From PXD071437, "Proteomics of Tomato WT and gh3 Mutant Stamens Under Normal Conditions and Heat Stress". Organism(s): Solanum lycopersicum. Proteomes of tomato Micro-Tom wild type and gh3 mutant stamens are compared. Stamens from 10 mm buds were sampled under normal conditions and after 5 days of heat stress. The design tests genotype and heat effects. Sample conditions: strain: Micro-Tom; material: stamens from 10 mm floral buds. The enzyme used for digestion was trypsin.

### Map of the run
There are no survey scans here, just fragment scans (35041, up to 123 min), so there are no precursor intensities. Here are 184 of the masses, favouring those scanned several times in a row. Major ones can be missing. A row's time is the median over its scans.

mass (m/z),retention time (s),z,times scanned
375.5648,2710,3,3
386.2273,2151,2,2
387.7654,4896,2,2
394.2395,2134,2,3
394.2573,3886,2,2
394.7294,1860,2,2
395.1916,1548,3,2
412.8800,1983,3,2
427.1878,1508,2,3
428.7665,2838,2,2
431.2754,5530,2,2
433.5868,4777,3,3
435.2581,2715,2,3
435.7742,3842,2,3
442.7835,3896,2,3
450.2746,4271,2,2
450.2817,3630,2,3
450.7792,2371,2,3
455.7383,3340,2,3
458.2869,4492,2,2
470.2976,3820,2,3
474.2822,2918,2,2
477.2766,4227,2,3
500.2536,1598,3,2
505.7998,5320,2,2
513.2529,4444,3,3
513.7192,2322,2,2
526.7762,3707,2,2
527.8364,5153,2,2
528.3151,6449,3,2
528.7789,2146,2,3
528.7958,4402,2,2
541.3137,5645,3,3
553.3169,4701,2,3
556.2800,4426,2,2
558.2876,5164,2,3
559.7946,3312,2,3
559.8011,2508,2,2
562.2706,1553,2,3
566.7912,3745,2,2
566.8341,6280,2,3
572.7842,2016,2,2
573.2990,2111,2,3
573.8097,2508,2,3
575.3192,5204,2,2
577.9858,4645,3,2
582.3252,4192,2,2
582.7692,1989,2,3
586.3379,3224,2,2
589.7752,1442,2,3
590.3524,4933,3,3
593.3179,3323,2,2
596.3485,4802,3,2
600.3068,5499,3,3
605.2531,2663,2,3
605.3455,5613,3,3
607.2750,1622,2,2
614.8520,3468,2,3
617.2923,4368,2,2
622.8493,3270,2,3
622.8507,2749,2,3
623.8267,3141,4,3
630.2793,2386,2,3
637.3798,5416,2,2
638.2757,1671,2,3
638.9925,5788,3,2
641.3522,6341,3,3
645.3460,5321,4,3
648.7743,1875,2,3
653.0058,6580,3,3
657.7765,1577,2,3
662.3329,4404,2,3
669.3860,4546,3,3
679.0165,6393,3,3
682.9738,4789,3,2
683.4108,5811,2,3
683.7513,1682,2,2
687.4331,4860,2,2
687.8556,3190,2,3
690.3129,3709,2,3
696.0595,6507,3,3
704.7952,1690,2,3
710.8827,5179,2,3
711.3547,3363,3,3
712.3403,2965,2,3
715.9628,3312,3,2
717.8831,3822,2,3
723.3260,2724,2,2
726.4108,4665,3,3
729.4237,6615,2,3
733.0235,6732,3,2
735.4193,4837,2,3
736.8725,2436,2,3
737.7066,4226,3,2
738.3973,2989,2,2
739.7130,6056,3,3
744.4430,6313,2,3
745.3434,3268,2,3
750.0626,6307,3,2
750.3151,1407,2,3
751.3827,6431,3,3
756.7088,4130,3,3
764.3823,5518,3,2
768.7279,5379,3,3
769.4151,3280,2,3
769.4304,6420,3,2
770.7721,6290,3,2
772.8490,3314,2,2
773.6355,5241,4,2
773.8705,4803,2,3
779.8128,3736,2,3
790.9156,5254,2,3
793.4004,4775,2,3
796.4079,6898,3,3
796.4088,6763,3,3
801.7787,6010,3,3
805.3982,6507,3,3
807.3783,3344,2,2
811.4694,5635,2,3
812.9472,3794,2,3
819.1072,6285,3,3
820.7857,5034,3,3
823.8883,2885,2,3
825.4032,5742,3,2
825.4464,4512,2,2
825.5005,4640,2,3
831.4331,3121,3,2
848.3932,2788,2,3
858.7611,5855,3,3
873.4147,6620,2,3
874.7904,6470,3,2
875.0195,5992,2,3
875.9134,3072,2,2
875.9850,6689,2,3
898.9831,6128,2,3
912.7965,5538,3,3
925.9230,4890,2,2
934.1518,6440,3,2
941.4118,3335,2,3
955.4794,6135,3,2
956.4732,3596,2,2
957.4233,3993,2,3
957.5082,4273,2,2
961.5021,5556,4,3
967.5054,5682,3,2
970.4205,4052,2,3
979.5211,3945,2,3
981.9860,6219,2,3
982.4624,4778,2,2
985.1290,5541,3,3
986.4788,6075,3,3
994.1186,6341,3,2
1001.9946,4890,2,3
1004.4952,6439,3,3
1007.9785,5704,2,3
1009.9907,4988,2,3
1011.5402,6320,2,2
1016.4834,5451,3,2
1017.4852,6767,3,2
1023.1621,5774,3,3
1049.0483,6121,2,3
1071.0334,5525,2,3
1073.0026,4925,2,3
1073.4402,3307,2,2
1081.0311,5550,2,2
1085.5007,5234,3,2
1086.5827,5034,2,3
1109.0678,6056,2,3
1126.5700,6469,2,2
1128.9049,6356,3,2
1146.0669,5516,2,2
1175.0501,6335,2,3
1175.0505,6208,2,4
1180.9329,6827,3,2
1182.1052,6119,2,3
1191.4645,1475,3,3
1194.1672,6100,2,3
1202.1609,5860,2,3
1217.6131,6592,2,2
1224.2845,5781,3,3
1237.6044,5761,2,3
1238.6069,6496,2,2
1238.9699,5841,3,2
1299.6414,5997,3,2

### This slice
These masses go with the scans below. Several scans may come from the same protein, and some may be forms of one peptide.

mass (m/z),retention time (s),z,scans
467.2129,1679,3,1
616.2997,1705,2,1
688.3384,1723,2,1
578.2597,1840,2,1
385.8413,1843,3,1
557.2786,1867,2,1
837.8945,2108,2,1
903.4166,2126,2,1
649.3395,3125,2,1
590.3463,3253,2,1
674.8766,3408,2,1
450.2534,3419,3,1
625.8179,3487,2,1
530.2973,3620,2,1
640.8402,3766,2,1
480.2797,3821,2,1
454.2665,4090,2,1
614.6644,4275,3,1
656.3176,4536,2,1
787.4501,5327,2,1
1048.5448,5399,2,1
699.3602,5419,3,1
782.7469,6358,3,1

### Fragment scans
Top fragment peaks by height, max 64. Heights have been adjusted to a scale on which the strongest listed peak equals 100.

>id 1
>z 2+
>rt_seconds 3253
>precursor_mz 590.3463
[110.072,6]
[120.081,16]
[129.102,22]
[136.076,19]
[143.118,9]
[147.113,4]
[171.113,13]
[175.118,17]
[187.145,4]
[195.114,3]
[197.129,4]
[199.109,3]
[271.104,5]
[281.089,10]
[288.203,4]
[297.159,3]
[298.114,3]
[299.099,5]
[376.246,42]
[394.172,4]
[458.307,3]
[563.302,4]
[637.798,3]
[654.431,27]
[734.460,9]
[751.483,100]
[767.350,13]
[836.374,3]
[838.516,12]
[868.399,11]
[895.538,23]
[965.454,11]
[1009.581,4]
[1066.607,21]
Shortlist: {"IGNGSPPVVALR": "very high"}
Source protein: NAC domain-containing protein (A0A3Q7HVC4)
Peak assignments: y1 at 175.118, y2 at 288.203, y4 at 458.307, y6 at 654.431, y7 at 751.483, y7^2 at 376.246, y8 at 838.516, y9 at 895.538, y10 at 1009.581, y11 at 1066.607, b2 at 171.113, y7-NH3 at 734.460, a2 at 143.118, internal PP at 195.114, internal PV at 197.129

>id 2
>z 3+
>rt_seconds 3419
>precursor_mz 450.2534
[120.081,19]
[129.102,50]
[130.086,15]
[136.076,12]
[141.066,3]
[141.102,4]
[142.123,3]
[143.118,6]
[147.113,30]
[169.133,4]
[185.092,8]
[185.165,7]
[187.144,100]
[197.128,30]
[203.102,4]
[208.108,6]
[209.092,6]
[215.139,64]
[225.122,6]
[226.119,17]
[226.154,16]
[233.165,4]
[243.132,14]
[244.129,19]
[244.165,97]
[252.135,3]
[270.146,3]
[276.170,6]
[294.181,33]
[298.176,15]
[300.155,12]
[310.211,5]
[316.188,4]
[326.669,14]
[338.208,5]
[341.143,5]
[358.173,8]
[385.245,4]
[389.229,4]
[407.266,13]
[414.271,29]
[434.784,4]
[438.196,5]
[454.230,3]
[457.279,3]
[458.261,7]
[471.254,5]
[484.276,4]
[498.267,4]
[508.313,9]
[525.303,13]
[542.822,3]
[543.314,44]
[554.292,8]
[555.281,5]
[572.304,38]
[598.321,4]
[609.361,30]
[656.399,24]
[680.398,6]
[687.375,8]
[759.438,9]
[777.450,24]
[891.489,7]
Shortlist: {"TLDKNPATTLFK": "very high"}
Source protein: a variant or close relative of Ribosomal protein eL8/eL30/eS12/Gadd45 domain-containing protein (A0A3Q7GV73)
Peak assignments: y1 at 147.113, y2 at 294.181, y3 at 407.266, y4 at 508.313, y5 at 609.361, y6 at 680.398, y7 at 777.450, y7^2 at 389.229, y8 at 891.489, b2 at 215.139, b4 at 458.261, b5 at 572.304, y1-H2O at 129.102, y1-NH3 at 130.086, y2-H2O at 276.170, y7-H2O at 759.438, b2-H2O at 197.128, b5-H2O at 554.292, b5-NH3 at 555.281, b6-NH3^2 at 326.669, a2 at 187.144, internal TT-H2O at 185.092, internal TT at 203.102, internal DK at 244.129, internal PAT-H2O at 252.135, internal PAT at 270.146, internal TTL-H2O at 298.176, internal TTL at 316.188, internal DKN at 358.173, internal LDKN at 471.254, internal PATTL at 484.276, imm F at 120.081

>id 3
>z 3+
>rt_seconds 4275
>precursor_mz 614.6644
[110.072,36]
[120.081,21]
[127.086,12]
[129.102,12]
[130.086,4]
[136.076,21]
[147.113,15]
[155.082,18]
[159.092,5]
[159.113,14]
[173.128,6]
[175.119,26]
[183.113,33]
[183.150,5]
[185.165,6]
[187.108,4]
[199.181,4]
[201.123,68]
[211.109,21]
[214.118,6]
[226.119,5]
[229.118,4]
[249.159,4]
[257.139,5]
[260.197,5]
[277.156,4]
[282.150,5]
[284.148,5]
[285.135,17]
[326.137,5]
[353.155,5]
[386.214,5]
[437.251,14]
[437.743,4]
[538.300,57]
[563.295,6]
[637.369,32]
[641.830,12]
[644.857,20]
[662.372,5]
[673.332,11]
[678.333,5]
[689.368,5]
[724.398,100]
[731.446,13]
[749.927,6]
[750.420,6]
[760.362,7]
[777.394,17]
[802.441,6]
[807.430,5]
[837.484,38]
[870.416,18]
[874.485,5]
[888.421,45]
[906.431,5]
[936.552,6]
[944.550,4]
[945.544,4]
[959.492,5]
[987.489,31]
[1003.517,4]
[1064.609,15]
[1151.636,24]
Shortlist: {"EVDPLHSQVLSVTYVR": "very high"}
Source protein: NAC domain-containing protein (A0A3Q7HVC4)
Peak assignments: y1 at 175.119, y3 at 437.251, y4 at 538.300, y5 at 637.369, y6 at 724.398, y7 at 837.484, y8 at 936.552, y9 at 1064.609, y10 at 1151.636, y11^2 at 644.857, y13^2 at 749.927, y14^2 at 807.430, b2 at 229.118, b8 at 906.431, b2-H2O at 211.109, b3-H2O at 326.137, b6-H2O at 673.332, b7-H2O at 760.362, b8-H2O at 888.421, b9-H2O at 987.489, a2 at 201.123, internal SV-CO at 159.113, internal SV at 187.108, internal HSQ at 353.155, internal PLHSQ at 563.295, imm H at 110.072, imm Y at 136.076

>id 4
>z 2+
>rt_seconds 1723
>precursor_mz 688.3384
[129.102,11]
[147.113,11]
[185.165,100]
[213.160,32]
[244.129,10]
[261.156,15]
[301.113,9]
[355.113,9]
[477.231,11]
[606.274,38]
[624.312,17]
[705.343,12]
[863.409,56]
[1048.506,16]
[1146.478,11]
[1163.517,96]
Shortlist: {"LVDGQGTVESENK": "very high"}
Source protein: PWWP domain-containing protein (LOC101251994, A0A3Q7GYX3)
Peak assignments: y1 at 147.113, y2 at 261.156, y4 at 477.231, y5 at 606.274, y6 at 705.343, y8 at 863.409, y11 at 1163.517, b2 at 213.160, y1-H2O at 129.102, y2-NH3 at 244.129, a2 at 185.165, internal DGQ at 301.113

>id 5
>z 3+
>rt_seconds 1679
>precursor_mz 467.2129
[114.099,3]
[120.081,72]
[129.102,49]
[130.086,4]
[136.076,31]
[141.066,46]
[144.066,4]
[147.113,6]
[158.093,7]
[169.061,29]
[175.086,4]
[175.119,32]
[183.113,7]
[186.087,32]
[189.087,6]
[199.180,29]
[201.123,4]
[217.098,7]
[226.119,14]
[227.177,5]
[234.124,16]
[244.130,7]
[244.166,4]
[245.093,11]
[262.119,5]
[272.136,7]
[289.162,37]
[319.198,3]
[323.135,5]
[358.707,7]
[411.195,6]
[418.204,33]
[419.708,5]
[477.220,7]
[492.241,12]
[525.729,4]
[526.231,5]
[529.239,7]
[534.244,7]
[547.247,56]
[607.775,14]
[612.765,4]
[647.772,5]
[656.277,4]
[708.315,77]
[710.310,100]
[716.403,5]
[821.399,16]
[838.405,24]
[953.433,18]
Shortlist: {"ANFNDKYEENR": "very high"}
Source protein: Ribosomal protein eL8/eL30/eS12/Gadd45 domain-containing protein (A0A3Q7GV73)
Peak assignments: y1 at 175.119, y2 at 289.162, y3 at 418.204, y4 at 547.247, y5 at 710.310, y6 at 838.405, y6^2 at 419.708, y7 at 953.433, y7^2 at 477.220, y8^2 at 534.244, y9^2 at 607.775, b2 at 186.087, y2-NH3 at 272.136, y4-H2O at 529.239, y6-NH3^2 at 411.195, y8-NH3^2 at 525.729, y10-NH3^2 at 656.277, b2-NH3 at 169.061, a2 at 158.093, internal NF-CO at 234.124, internal DK at 244.130, internal NF at 262.119, imm F at 120.081, imm Y at 136.076, y8-NH3^2 isotope at 526.231

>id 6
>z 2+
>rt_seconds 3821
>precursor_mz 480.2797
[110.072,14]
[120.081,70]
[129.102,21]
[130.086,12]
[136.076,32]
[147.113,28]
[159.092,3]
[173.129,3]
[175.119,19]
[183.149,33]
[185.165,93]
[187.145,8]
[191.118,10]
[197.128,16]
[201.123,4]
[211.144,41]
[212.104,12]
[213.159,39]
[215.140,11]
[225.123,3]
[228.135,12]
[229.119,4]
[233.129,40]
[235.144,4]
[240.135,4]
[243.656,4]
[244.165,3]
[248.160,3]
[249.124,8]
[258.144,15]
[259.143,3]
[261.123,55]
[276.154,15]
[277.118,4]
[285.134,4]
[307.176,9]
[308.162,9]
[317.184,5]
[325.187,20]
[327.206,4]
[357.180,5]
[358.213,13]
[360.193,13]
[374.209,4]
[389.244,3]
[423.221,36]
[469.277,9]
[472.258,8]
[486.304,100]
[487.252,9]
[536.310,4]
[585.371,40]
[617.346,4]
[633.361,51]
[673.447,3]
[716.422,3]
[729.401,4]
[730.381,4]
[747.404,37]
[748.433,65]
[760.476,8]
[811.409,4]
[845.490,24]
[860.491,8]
Shortlist: {"VLNPLFEK": "very high"}
Source protein: a variant or close relative of Ribosomal protein eL8/eL30/eS12/Gadd45 domain-containing protein (A0A3Q7GV73)
Peak assignments: y1 at 147.113, y2 at 276.154, y3 at 423.221, y4 at 536.310, y5 at 633.361, y5^2 at 317.184, y6 at 747.404, y6^2 at 374.209, y7 at 860.491, b2 at 213.159, b3 at 327.206, y1-H2O at 129.102, y1-NH3 at 130.086, y2-H2O at 258.144, y6-H2O at 729.401, y6-NH3 at 730.381, a2 at 185.165, internal LNP at 325.187, internal PLF at 358.213, internal NPLF at 472.258, imm F at 120.081
Probable co-eluting peptide: LPYVPLTR (2+, m/z 479.79): y1 at 175.119, b2 at 211.144, y4 at 486.304, y5 at 585.371, y6 at 748.433, y7 at 845.490

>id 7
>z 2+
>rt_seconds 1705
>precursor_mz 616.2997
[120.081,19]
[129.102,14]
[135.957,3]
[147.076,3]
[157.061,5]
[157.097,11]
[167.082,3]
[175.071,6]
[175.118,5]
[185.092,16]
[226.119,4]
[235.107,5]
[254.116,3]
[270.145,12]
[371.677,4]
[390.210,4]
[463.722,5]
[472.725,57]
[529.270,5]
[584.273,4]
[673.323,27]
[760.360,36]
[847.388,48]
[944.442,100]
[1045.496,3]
Shortlist: {"SSLPSSGPESQR": "very high"}
Source protein: t-SNARE coiled-coil homology domain-containing protein (LOC101252340, A0A3Q7ILV0)
Peak assignments: y1 at 175.118, y3 at 390.210, y6 at 673.323, y7 at 760.360, y8 at 847.388, y9 at 944.442, y9^2 at 472.725, y10^2 at 529.270, b2 at 175.071, y7-H2O^2 at 371.677, y9-H2O^2 at 463.722, b2-H2O at 157.061, b3-H2O at 270.145, a2 at 147.076, internal PS-CO at 157.097, internal PS-H2O at 167.082, internal PS at 185.092

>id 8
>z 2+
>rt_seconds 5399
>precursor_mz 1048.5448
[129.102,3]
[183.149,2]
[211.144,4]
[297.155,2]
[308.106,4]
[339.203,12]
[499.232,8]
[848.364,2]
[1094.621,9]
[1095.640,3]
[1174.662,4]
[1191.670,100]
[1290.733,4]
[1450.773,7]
Shortlist: {"FC[+57.0215]PLQC[+57.0215]VPPPPVLSSELR": "high"}
Source protein: Ribosomal protein eL8/eL30/eS12/Gadd45 domain-containing protein (A0A3Q7GV73)
Peak assignments: y10 at 1094.621, y11 at 1191.670, y12 at 1290.733, y13 at 1450.773, b2 at 308.106, internal PL-CO at 183.149, internal PL at 211.144, internal PLQ at 339.203, internal C[+57.0215]PLQ at 499.232

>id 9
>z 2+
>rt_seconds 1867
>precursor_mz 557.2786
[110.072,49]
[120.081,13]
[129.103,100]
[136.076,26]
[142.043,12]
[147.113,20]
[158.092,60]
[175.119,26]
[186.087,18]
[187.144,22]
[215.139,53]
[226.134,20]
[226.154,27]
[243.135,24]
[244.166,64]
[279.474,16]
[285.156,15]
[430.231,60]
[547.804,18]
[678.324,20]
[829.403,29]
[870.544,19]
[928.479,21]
Shortlist: {"NAVDVNAPGEK": "moderate"}
Source protein: Protein ECERIFERUM 7 (LOC101263517, A0A3Q7GHN6), if the peptide is right
Peak assignments: y1 at 147.113, y4 at 430.231, y8 at 829.403, y9 at 928.479, b2 at 186.087, b3 at 285.156, y1-H2O at 129.103, a2 at 158.092

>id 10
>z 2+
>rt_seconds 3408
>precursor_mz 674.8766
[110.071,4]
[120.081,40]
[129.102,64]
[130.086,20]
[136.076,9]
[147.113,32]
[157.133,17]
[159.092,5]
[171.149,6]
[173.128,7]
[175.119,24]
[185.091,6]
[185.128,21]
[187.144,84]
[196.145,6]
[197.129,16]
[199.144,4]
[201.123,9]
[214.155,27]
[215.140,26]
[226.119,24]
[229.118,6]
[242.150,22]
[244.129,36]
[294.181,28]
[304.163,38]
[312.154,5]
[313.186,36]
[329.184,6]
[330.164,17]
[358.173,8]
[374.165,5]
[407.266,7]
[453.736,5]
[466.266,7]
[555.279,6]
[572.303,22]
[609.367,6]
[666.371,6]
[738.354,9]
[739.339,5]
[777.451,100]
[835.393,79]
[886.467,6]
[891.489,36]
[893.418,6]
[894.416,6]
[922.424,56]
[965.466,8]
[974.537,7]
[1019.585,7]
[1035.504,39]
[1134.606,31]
Same neutral mass as scan 2, at another charge and at about the same time. The peaks in common include that scan's b2, b5, y1, y2, y3, y5, y7 and y8.
Shortlist: {"TLDKNPATTLFK": "very high"}
Source protein: a variant or close relative of Ribosomal protein eL8/eL30/eS12/Gadd45 domain-containing protein (A0A3Q7GV73)
Peak assignments: y1 at 147.113, y2 at 294.181, y3 at 407.266, y5 at 609.367, y7 at 777.451, y8 at 891.489, y9 at 1019.585, y10 at 1134.606, b2 at 215.140, b3 at 330.164, b5 at 572.303, y1-H2O at 129.102, y1-NH3 at 130.086, b2-H2O at 197.129, b3-H2O at 312.154, b5-NH3 at 555.279, a2 at 187.144, prec-NH3^2 at 666.371, internal LD-CO at 201.123, internal LD at 229.118, internal DK at 244.129, internal DKN at 358.173, imm F at 120.081
Probable co-eluting peptide: ALQISPGVYDER (2+, m/z 674.35): y1 at 175.119, b2 at 185.128, y2 at 304.163, b3 at 313.186, y7 at 835.393, y8 at 922.424, y9 at 1035.504

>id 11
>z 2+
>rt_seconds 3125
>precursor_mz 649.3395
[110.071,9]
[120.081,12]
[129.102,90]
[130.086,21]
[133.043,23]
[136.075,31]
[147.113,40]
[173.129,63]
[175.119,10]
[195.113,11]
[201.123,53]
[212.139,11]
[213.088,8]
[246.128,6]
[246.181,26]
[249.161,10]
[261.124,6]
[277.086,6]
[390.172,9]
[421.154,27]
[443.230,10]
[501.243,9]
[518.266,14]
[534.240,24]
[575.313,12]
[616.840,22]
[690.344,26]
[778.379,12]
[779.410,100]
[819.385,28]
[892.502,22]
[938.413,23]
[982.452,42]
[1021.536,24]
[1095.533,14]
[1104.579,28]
Shortlist: {"KM[+15.9949]EIPYC[+57.0215]IVK selected as M+1": "very high"}
Source protein: Ribosomal protein eL8/eL30/eS12/Gadd45 domain-containing protein (A0A3Q7GV73)
Peak assignments: y1 at 147.113, y2 at 246.181, y6 at 779.410, y7 at 892.502, y8 at 1021.536, b4 at 518.266, b6 at 778.379, b7 at 938.413, y1-H2O at 129.102, y1-NH3 at 130.086, y9-CH4SO at 1104.579, b2-CH4SO at 212.139, b4-NH3 at 501.243, prec-CH4SO^2 at 616.840, internal M[+15.9949]EI at 390.172, internal PYC[+57.0215] at 421.154, internal IPYC[+57.0215] at 534.240, imm C(cam) at 133.043, imm Y at 136.075

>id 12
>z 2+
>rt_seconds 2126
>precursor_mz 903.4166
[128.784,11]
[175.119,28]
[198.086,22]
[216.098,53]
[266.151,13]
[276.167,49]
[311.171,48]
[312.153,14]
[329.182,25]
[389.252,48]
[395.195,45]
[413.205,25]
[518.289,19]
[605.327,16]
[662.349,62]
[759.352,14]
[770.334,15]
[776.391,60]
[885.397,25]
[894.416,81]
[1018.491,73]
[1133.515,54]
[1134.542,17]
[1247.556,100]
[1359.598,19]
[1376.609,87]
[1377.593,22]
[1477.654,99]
Shortlist: {"QSLTENDNQNGSELTR": "very high"}
Source protein: Autophagy-related protein (A0A3Q7HHT5)
Peak assignments: y1 at 175.119, y2 at 276.167, y3 at 389.252, y4 at 518.289, y5 at 605.327, y6 at 662.349, y7 at 776.391, y9 at 1018.491, y10 at 1133.515, y11 at 1247.556, y12 at 1376.609, y13 at 1477.654, b2 at 216.098, b3 at 329.182, b2-H2O at 198.086, b3-H2O at 311.171, b3-NH3 at 312.153, b4-NH3 at 413.205, b7-H2O at 770.334, prec-H2O^2 at 894.416

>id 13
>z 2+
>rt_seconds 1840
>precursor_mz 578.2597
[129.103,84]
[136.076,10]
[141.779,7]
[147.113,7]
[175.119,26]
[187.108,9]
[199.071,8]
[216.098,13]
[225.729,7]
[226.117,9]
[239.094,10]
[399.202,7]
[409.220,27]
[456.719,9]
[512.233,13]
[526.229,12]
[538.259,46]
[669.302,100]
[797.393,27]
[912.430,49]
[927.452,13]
Shortlist: {"NEDKMEFSR": "very high"}
Source protein: Ribosomal protein eL8/eL30/eS12/Gadd45 domain-containing protein (A0A3Q7GV73)
Peak assignments: y1 at 175.119, y3 at 409.220, y4 at 538.259, y5 at 669.302, y6 at 797.393, y6^2 at 399.202, y7 at 912.430, y7^2 at 456.719, y8-H2O^2 at 512.233, a2 at 216.098

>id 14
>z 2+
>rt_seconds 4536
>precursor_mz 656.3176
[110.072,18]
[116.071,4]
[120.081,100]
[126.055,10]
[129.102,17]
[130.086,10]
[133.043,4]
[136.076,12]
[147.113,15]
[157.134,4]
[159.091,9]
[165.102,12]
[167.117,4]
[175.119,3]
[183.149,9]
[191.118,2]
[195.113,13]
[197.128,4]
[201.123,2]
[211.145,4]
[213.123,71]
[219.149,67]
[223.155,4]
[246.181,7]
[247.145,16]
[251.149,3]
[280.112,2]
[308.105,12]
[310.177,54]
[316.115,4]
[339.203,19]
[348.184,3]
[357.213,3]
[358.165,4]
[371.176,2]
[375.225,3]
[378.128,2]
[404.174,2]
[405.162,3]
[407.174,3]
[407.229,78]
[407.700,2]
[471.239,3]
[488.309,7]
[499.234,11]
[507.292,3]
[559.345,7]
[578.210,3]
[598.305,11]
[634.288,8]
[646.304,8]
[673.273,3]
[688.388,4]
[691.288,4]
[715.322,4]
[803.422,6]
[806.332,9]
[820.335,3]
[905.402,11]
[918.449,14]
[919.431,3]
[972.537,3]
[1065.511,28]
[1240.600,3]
Shortlist: {"FC[+57.0215]PLQC[+57.0215]VPPPP": "very high"}
Source protein: Ribosomal protein eL8/eL30/eS12/Gadd45 domain-containing protein (A0A3Q7GV73)
Peak assignments: y1 at 116.071, y2 at 213.123, y3 at 310.177, y4 at 407.229, b2 at 308.105, b3 at 405.162, b5 at 646.304, b6 at 806.332, b7 at 905.402, y2-H2O at 195.113, a2 at 280.112, internal PL-CO at 183.149, internal VP at 197.128, internal PL at 211.145, internal PLQ at 339.203, internal C[+57.0215]PL at 371.176, internal C[+57.0215]PLQ at 499.234, internal PLQC[+57.0215]V at 598.305, imm F at 120.081, imm C(cam) at 133.043

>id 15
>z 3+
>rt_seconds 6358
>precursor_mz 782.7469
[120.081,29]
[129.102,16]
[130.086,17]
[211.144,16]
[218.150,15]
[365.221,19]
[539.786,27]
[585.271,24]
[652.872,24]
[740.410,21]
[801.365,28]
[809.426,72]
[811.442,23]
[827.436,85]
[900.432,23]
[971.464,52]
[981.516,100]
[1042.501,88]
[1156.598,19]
Shortlist: {"RPTGGIGTSPGPLLAAVC[+57.0215]FFEAK": "high"}
Source protein: NAC domain-containing protein (A0A3Q7HVC4)
Peak assignments: y2 at 218.150, y6 at 801.365, y7 at 900.432, y8 at 971.464, y9 at 1042.501, b8 at 740.410, b9 at 827.436, b11 at 981.516, b12^2 at 539.786, b14^2 at 652.872, y1-H2O at 129.102, y1-NH3 at 130.086, b9-H2O at 809.426, internal PL at 211.144, internal PGPL at 365.221, imm F at 120.081

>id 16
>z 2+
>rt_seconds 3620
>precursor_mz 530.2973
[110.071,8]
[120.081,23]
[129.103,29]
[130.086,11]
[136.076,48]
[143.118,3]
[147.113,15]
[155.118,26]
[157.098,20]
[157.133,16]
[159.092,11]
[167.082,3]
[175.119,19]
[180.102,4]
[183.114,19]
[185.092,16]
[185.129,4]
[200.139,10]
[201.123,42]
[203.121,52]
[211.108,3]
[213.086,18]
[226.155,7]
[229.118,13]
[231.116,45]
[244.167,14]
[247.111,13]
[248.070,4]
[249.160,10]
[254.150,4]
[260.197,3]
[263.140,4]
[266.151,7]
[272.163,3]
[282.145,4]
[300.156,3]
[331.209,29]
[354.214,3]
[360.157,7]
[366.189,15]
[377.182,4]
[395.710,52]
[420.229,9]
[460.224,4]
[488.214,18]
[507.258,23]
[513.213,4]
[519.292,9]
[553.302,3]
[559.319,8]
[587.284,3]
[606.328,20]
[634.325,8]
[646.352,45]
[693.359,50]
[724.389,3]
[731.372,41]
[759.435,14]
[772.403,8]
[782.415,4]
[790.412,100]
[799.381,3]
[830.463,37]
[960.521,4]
Shortlist: {"VGIPSVSC[+57.0215]LK": "very high"}
Source protein: Ribosomal protein eL8/eL30/eS12/Gadd45 domain-containing protein (A0A3Q7GV73)
Peak assignments: y1 at 147.113, y2 at 260.197, y3 at 420.229, y4 at 507.258, y5 at 606.328, y6 at 693.359, y7 at 790.412, y7^2 at 395.710, y9 at 960.521, b2 at 157.098, y1-NH3 at 130.086, y7-H2O at 772.403, a2 at 129.103, internal VSC[+57.0215]L at 460.224

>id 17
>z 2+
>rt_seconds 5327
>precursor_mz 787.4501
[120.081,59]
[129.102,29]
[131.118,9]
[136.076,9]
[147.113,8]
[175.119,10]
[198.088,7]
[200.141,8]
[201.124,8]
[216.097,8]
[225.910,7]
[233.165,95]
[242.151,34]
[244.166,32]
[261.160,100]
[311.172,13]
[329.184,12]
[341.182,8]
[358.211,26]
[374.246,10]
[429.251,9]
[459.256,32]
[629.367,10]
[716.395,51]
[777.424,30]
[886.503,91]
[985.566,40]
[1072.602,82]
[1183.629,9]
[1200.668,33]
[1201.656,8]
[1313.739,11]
Shortlist: {"FLLQSVVASAVTNPK": "very high"}
Source protein: Autophagy-related protein (A0A3Q7HHT5)
Peak assignments: y1 at 147.113, y2 at 244.166, y3 at 358.211, y4 at 459.256, y6 at 629.367, y7 at 716.395, y9 at 886.503, y10 at 985.566, y11 at 1072.602, y12 at 1200.668, y13 at 1313.739, b2 at 261.160, b3 at 374.246, y1-H2O at 129.102, y3-NH3 at 341.182, y12-NH3 at 1183.629, a2 at 233.165, internal QS-H2O at 198.088, internal VT at 201.124, internal QS at 216.097, internal LQ at 242.151, internal LQS-H2O at 311.172, internal LQS at 329.184, imm F at 120.081

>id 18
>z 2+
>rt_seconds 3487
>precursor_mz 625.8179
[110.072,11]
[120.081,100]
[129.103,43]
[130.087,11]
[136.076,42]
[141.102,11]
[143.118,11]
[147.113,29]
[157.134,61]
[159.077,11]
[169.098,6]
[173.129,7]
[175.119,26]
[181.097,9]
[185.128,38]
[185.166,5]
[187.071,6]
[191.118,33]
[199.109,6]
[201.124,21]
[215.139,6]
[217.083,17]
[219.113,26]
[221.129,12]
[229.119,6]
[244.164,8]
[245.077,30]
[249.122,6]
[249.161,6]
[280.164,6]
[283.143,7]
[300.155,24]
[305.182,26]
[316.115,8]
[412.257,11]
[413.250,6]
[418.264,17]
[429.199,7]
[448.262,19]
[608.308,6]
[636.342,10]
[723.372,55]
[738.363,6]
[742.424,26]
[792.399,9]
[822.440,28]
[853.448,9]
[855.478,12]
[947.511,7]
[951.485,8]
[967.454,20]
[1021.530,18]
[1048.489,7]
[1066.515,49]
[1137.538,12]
Shortlist: {"LADEVSSMISAK": "very high"}
Source protein: t-SNARE coiled-coil homology domain-containing protein (LOC101252340, A0A3Q7ILV0)
Peak assignments: y1 at 147.113, y3 at 305.182, y4 at 418.264, y6 at 636.342, y7 at 723.372, y8 at 822.440, y9 at 951.485, y10 at 1066.515, y11 at 1137.538, b2 at 185.128, b3 at 300.155, b4 at 429.199, y1-H2O at 129.103, y1-NH3 at 130.087, y2-NH3 at 201.124, y10-H2O at 1048.489, a2 at 157.134, internal ADE at 316.115

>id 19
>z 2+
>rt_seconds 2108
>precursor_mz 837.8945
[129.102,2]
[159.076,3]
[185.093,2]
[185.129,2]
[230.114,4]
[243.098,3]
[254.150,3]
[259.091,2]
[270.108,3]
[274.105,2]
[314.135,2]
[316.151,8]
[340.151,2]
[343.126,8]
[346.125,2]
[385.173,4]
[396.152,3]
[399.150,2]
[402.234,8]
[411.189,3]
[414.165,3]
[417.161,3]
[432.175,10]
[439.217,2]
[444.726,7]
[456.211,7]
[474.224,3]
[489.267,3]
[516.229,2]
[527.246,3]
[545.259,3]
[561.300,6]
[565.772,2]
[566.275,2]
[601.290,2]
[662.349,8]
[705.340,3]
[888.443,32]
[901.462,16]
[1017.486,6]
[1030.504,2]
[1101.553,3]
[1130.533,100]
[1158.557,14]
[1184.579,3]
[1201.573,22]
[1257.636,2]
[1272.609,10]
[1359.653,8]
Shortlist: {"ASEEVGAEPVSESPASK selected as M+1": "high"}
Peak assignments: y4 at 402.234, y5 at 489.267, y7 at 705.340, y9 at 901.462, y10 at 1030.504, y12 at 1158.557, y13 at 1257.636, b2 at 159.076, b4 at 417.161, b5 at 516.229, y1-H2O at 129.102, b3-H2O at 270.108, b4-H2O at 399.150

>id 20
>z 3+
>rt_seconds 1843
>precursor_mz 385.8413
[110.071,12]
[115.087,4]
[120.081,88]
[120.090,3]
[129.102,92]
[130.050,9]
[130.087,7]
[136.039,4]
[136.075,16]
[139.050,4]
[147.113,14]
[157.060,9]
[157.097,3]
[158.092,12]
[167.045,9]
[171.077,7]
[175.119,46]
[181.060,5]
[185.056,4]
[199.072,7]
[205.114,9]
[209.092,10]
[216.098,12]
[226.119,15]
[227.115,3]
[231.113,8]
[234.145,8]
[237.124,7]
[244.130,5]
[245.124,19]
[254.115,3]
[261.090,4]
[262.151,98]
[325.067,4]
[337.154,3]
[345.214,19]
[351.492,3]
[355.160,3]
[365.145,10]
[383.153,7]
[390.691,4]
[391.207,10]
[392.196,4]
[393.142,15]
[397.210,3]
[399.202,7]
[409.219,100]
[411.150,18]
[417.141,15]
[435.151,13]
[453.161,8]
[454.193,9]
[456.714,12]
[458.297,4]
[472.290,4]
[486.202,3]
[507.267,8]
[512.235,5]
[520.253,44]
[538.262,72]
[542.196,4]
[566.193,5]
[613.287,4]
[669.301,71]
Same neutral mass as scan 13, in a different charge state and at about the same time. Shared peaks include that scan's y1, y3, y4, y5, y6^2 and y7^2.
Shortlist: {"NEDKMEFSR": "very high"}
Source protein: Ribosomal protein eL8/eL30/eS12/Gadd45 domain-containing protein (A0A3Q7GV73)
Peak assignments: y1 at 175.119, y2 at 262.151, y3 at 409.219, y3^2 at 205.114, y4 at 538.262, y5 at 669.301, y6^2 at 399.202, y7^2 at 456.714, y1-NH3 at 158.092, y2-NH3 at 245.124, y3-H2O at 391.207, y3-NH3 at 392.196, y4-H2O at 520.253, y6-NH3^2 at 390.691, y8-H2O^2 at 512.235, b6-H2O^2 at 365.145, a2 at 216.098, internal DK at 244.130, internal ME at 261.090, imm F at 120.081

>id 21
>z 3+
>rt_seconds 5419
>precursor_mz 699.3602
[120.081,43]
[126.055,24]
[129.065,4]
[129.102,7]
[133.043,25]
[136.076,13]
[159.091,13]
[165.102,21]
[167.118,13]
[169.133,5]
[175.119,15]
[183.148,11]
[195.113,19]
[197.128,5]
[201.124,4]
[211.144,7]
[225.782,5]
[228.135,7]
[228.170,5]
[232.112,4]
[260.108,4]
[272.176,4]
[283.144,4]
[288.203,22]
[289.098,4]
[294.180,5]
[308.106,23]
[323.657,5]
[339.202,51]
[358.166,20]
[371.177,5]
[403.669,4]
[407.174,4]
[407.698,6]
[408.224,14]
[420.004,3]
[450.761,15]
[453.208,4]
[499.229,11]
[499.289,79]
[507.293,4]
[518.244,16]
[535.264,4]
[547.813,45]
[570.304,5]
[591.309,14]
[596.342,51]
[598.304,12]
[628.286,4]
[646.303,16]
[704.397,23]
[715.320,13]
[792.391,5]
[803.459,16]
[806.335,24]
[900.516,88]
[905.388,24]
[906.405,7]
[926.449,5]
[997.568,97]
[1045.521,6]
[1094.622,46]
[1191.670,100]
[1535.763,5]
Same neutral mass as scan 8, in a different charge state and at about the same time. The peaks in common include scan 8's b2, y10 and y11.
Shortlist: {"FC[+57.0215]PLQC[+57.0215]VPPPPVLSSELR": "very high"}
Source protein: Ribosomal protein eL8/eL30/eS12/Gadd45 domain-containing protein (A0A3Q7GV73)
Peak assignments: y1 at 175.119, y2 at 288.203, y5 at 591.309, y6 at 704.397, y7 at 803.459, y8 at 900.516, y8^2 at 450.761, y9 at 997.568, y9^2 at 499.289, y10 at 1094.622, y10^2 at 547.813, y11 at 1191.670, y11^2 at 596.342, b2 at 308.106, b4 at 518.244, b5 at 646.303, b6 at 806.335, b5-H2O at 628.286, internal PP-CO at 167.118, internal VP-CO at 169.133, internal PL-CO at 183.148, internal PP at 195.113, internal VP at 197.128, internal LS at 201.124, internal PL at 211.144, internal C[+57.0215]V-CO at 232.112, internal C[+57.0215]V at 260.108, internal QC[+57.0215] at 289.098, internal VPP at 294.180, internal PLQ at 339.202, internal C[+57.0215]PL at 371.177, internal PLQC[+57.0215]V at 598.304, imm F at 120.081, imm C(cam) at 133.043

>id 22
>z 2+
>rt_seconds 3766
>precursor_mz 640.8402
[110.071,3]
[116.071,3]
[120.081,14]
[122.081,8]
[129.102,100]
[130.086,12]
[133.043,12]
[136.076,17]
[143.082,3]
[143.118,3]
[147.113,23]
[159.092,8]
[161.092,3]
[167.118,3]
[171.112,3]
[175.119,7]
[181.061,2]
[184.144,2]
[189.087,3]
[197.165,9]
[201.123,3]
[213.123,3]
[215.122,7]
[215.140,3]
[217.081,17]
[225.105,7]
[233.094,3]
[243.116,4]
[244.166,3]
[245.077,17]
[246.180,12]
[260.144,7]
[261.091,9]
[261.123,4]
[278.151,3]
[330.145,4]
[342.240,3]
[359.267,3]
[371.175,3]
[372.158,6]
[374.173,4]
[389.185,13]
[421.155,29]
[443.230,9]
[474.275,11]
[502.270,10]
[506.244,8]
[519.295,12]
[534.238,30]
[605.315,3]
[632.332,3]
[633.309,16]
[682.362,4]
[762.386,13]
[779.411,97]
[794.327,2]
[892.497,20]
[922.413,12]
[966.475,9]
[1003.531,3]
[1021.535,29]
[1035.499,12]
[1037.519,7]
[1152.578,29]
Shortlist: {"KMEIPYC[+57.0215]IVK": "very high"}
Source protein: Ribosomal protein eL8/eL30/eS12/Gadd45 domain-containing protein (A0A3Q7GV73)
Peak assignments: y1 at 147.113, y2 at 246.180, y3 at 359.267, y4 at 519.295, y5 at 682.362, y6 at 779.411, y7 at 892.497, y8 at 1021.535, y9 at 1152.578, b2 at 260.144, b3 at 389.185, b4 at 502.270, b6 at 762.386, b7 at 922.413, b8 at 1035.499, y1-H2O at 129.102, y1-NH3 at 130.086, y3-NH3 at 342.240, y8-H2O at 1003.531, b2-NH3 at 243.116, b3-H2O at 371.175, b3-NH3 at 372.158, a4 at 474.275, prec-NH3^2 at 632.332, internal ME-CO at 233.094, internal ME at 261.091, internal PY at 261.123, internal MEI at 374.173, internal PYC[+57.0215] at 421.155, internal IPYC[+57.0215] at 534.238, internal PYC[+57.0215]IV at 633.309, imm C(cam) at 133.043, imm Y at 136.076

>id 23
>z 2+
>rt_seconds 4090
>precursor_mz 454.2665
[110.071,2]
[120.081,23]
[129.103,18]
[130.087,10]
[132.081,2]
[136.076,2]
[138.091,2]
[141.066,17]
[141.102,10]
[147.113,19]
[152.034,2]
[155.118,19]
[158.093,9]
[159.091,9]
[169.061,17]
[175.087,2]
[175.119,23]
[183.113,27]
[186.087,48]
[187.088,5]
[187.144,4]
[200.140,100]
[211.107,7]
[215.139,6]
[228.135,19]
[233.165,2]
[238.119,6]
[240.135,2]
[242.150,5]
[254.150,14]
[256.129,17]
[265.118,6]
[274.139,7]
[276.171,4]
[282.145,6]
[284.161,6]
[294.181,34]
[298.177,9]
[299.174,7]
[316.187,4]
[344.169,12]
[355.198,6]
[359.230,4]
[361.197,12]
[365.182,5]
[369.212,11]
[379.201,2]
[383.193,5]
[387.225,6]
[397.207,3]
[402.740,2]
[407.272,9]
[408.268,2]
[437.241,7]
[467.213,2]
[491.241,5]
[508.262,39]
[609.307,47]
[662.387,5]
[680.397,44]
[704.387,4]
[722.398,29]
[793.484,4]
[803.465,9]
Shortlist: {"NLATTLFK": "very high"}
Source protein: Ribosomal protein eL8/eL30/eS12/Gadd45 domain-containing protein (A0A3Q7GV73)
Peak assignments: y1 at 147.113, y2 at 294.181, y3 at 407.272, y6 at 680.397, y7 at 793.484, b2 at 228.135, b3 at 299.174, y1-H2O at 129.103, y1-NH3 at 130.087, y2-H2O at 276.171, y6-H2O at 662.387, b2-NH3 at 211.107, b3-NH3 at 282.145, b4-NH3 at 383.193, a2 at 200.140, internal ATT-H2O at 256.129, internal ATT at 274.139, internal TTL-H2O at 298.177, internal TTL at 316.187, internal LATT at 387.225, imm F at 120.081

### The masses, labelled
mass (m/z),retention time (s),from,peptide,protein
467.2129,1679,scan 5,ANFNDKYEENR,Ribosomal protein eL8/eL30/eS12/Gadd45 domain-containing protein (A0A3Q7GV73)
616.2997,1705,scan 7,SSLPSSGPESQR,t-SNARE coiled-coil homology domain-containing protein (A0A3Q7ILV0)
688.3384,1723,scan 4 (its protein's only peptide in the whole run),LVDGQGTVESENK,PWWP domain-containing protein (A0A3Q7GYX3) (rests on one peptide)
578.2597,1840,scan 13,NEDKMEFSR,Ribosomal protein eL8/eL30/eS12/Gadd45 domain-containing protein (A0A3Q7GV73)
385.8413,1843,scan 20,NEDKMEFSR,Ribosomal protein eL8/eL30/eS12/Gadd45 domain-containing protein (A0A3Q7GV73)
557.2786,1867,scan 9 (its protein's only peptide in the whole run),NAVDVNAPGEK (uncertain),"Protein ECERIFERUM 7 (A0A3Q7GHN6), if the peptide is right (rests on one peptide)"
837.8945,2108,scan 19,ASEEVGAEPVSESPASK selected as M+1,-
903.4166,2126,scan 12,QSLTENDNQNGSELTR,Autophagy-related protein (A0A3Q7HHT5)
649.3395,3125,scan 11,KM[+15.9949]EIPYC[+57.0215]IVK selected as M+1,Ribosomal protein eL8/eL30/eS12/Gadd45 domain-containing protein (A0A3Q7GV73)
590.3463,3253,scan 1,IGNGSPPVVALR,NAC domain-containing protein (A0A3Q7HVC4)
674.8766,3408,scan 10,TLDKNPATTLFK,a variant or close relative of Ribosomal protein eL8/eL30/eS12/Gadd45 domain-containing protein (A0A3Q7GV73)
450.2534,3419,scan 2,TLDKNPATTLFK,a variant or close relative of Ribosomal protein eL8/eL30/eS12/Gadd45 domain-containing protein (A0A3Q7GV73)
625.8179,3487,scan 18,LADEVSSMISAK,t-SNARE coiled-coil homology domain-containing protein (A0A3Q7ILV0)
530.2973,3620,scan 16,VGIPSVSC[+57.0215]LK,Ribosomal protein eL8/eL30/eS12/Gadd45 domain-containing protein (A0A3Q7GV73)
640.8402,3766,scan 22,KMEIPYC[+57.0215]IVK,Ribosomal protein eL8/eL30/eS12/Gadd45 domain-containing protein (A0A3Q7GV73)
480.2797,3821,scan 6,VLNPLFEK,a variant or close relative of Ribosomal protein eL8/eL30/eS12/Gadd45 domain-containing protein (A0A3Q7GV73)
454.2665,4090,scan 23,NLATTLFK,Ribosomal protein eL8/eL30/eS12/Gadd45 domain-containing protein (A0A3Q7GV73)
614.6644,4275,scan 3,EVDPLHSQVLSVTYVR,NAC domain-containing protein (A0A3Q7HVC4)
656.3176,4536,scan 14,FC[+57.0215]PLQC[+57.0215]VPPPP,Ribosomal protein eL8/eL30/eS12/Gadd45 domain-containing protein (A0A3Q7GV73)
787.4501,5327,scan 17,FLLQSVVASAVTNPK,Autophagy-related protein (A0A3Q7HHT5)
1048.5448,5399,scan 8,FC[+57.0215]PLQC[+57.0215]VPPPPVLSSELR,Ribosomal protein eL8/eL30/eS12/Gadd45 domain-containing protein (A0A3Q7GV73)
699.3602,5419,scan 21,FC[+57.0215]PLQC[+57.0215]VPPPPVLSSELR,Ribosomal protein eL8/eL30/eS12/Gadd45 domain-containing protein (A0A3Q7GV73)
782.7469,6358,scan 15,RPTGGIGTSPGPLLAAVC[+57.0215]FFEAK,NAC domain-containing protein (A0A3Q7HVC4)

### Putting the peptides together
- Scans 1, 3 and 15: 3 peptides of NAC domain-containing protein (A0A3Q7HVC4). These scans cover residues 672-683, 775-797 and 832-847 of its 1008 residues.
- Scans 2, 5, 6, 8, 10, 11, 13, 14, 16, 20, 21, 22 and 23: 9 peptides of Ribosomal protein eL8/eL30/eS12/Gadd45 domain-containing protein (A0A3Q7GV73) or of its close relatives.
- Scans 7 and 18: 2 peptides of t-SNARE coiled-coil homology domain-containing protein (LOC101252340, A0A3Q7ILV0). These scans cover residues 18-41 of its 231 residues.
- Scans 12 and 17: 2 peptides of Autophagy-related protein (A0A3Q7HHT5). These scans cover residues 17-31 and 77-92 of its 271 residues.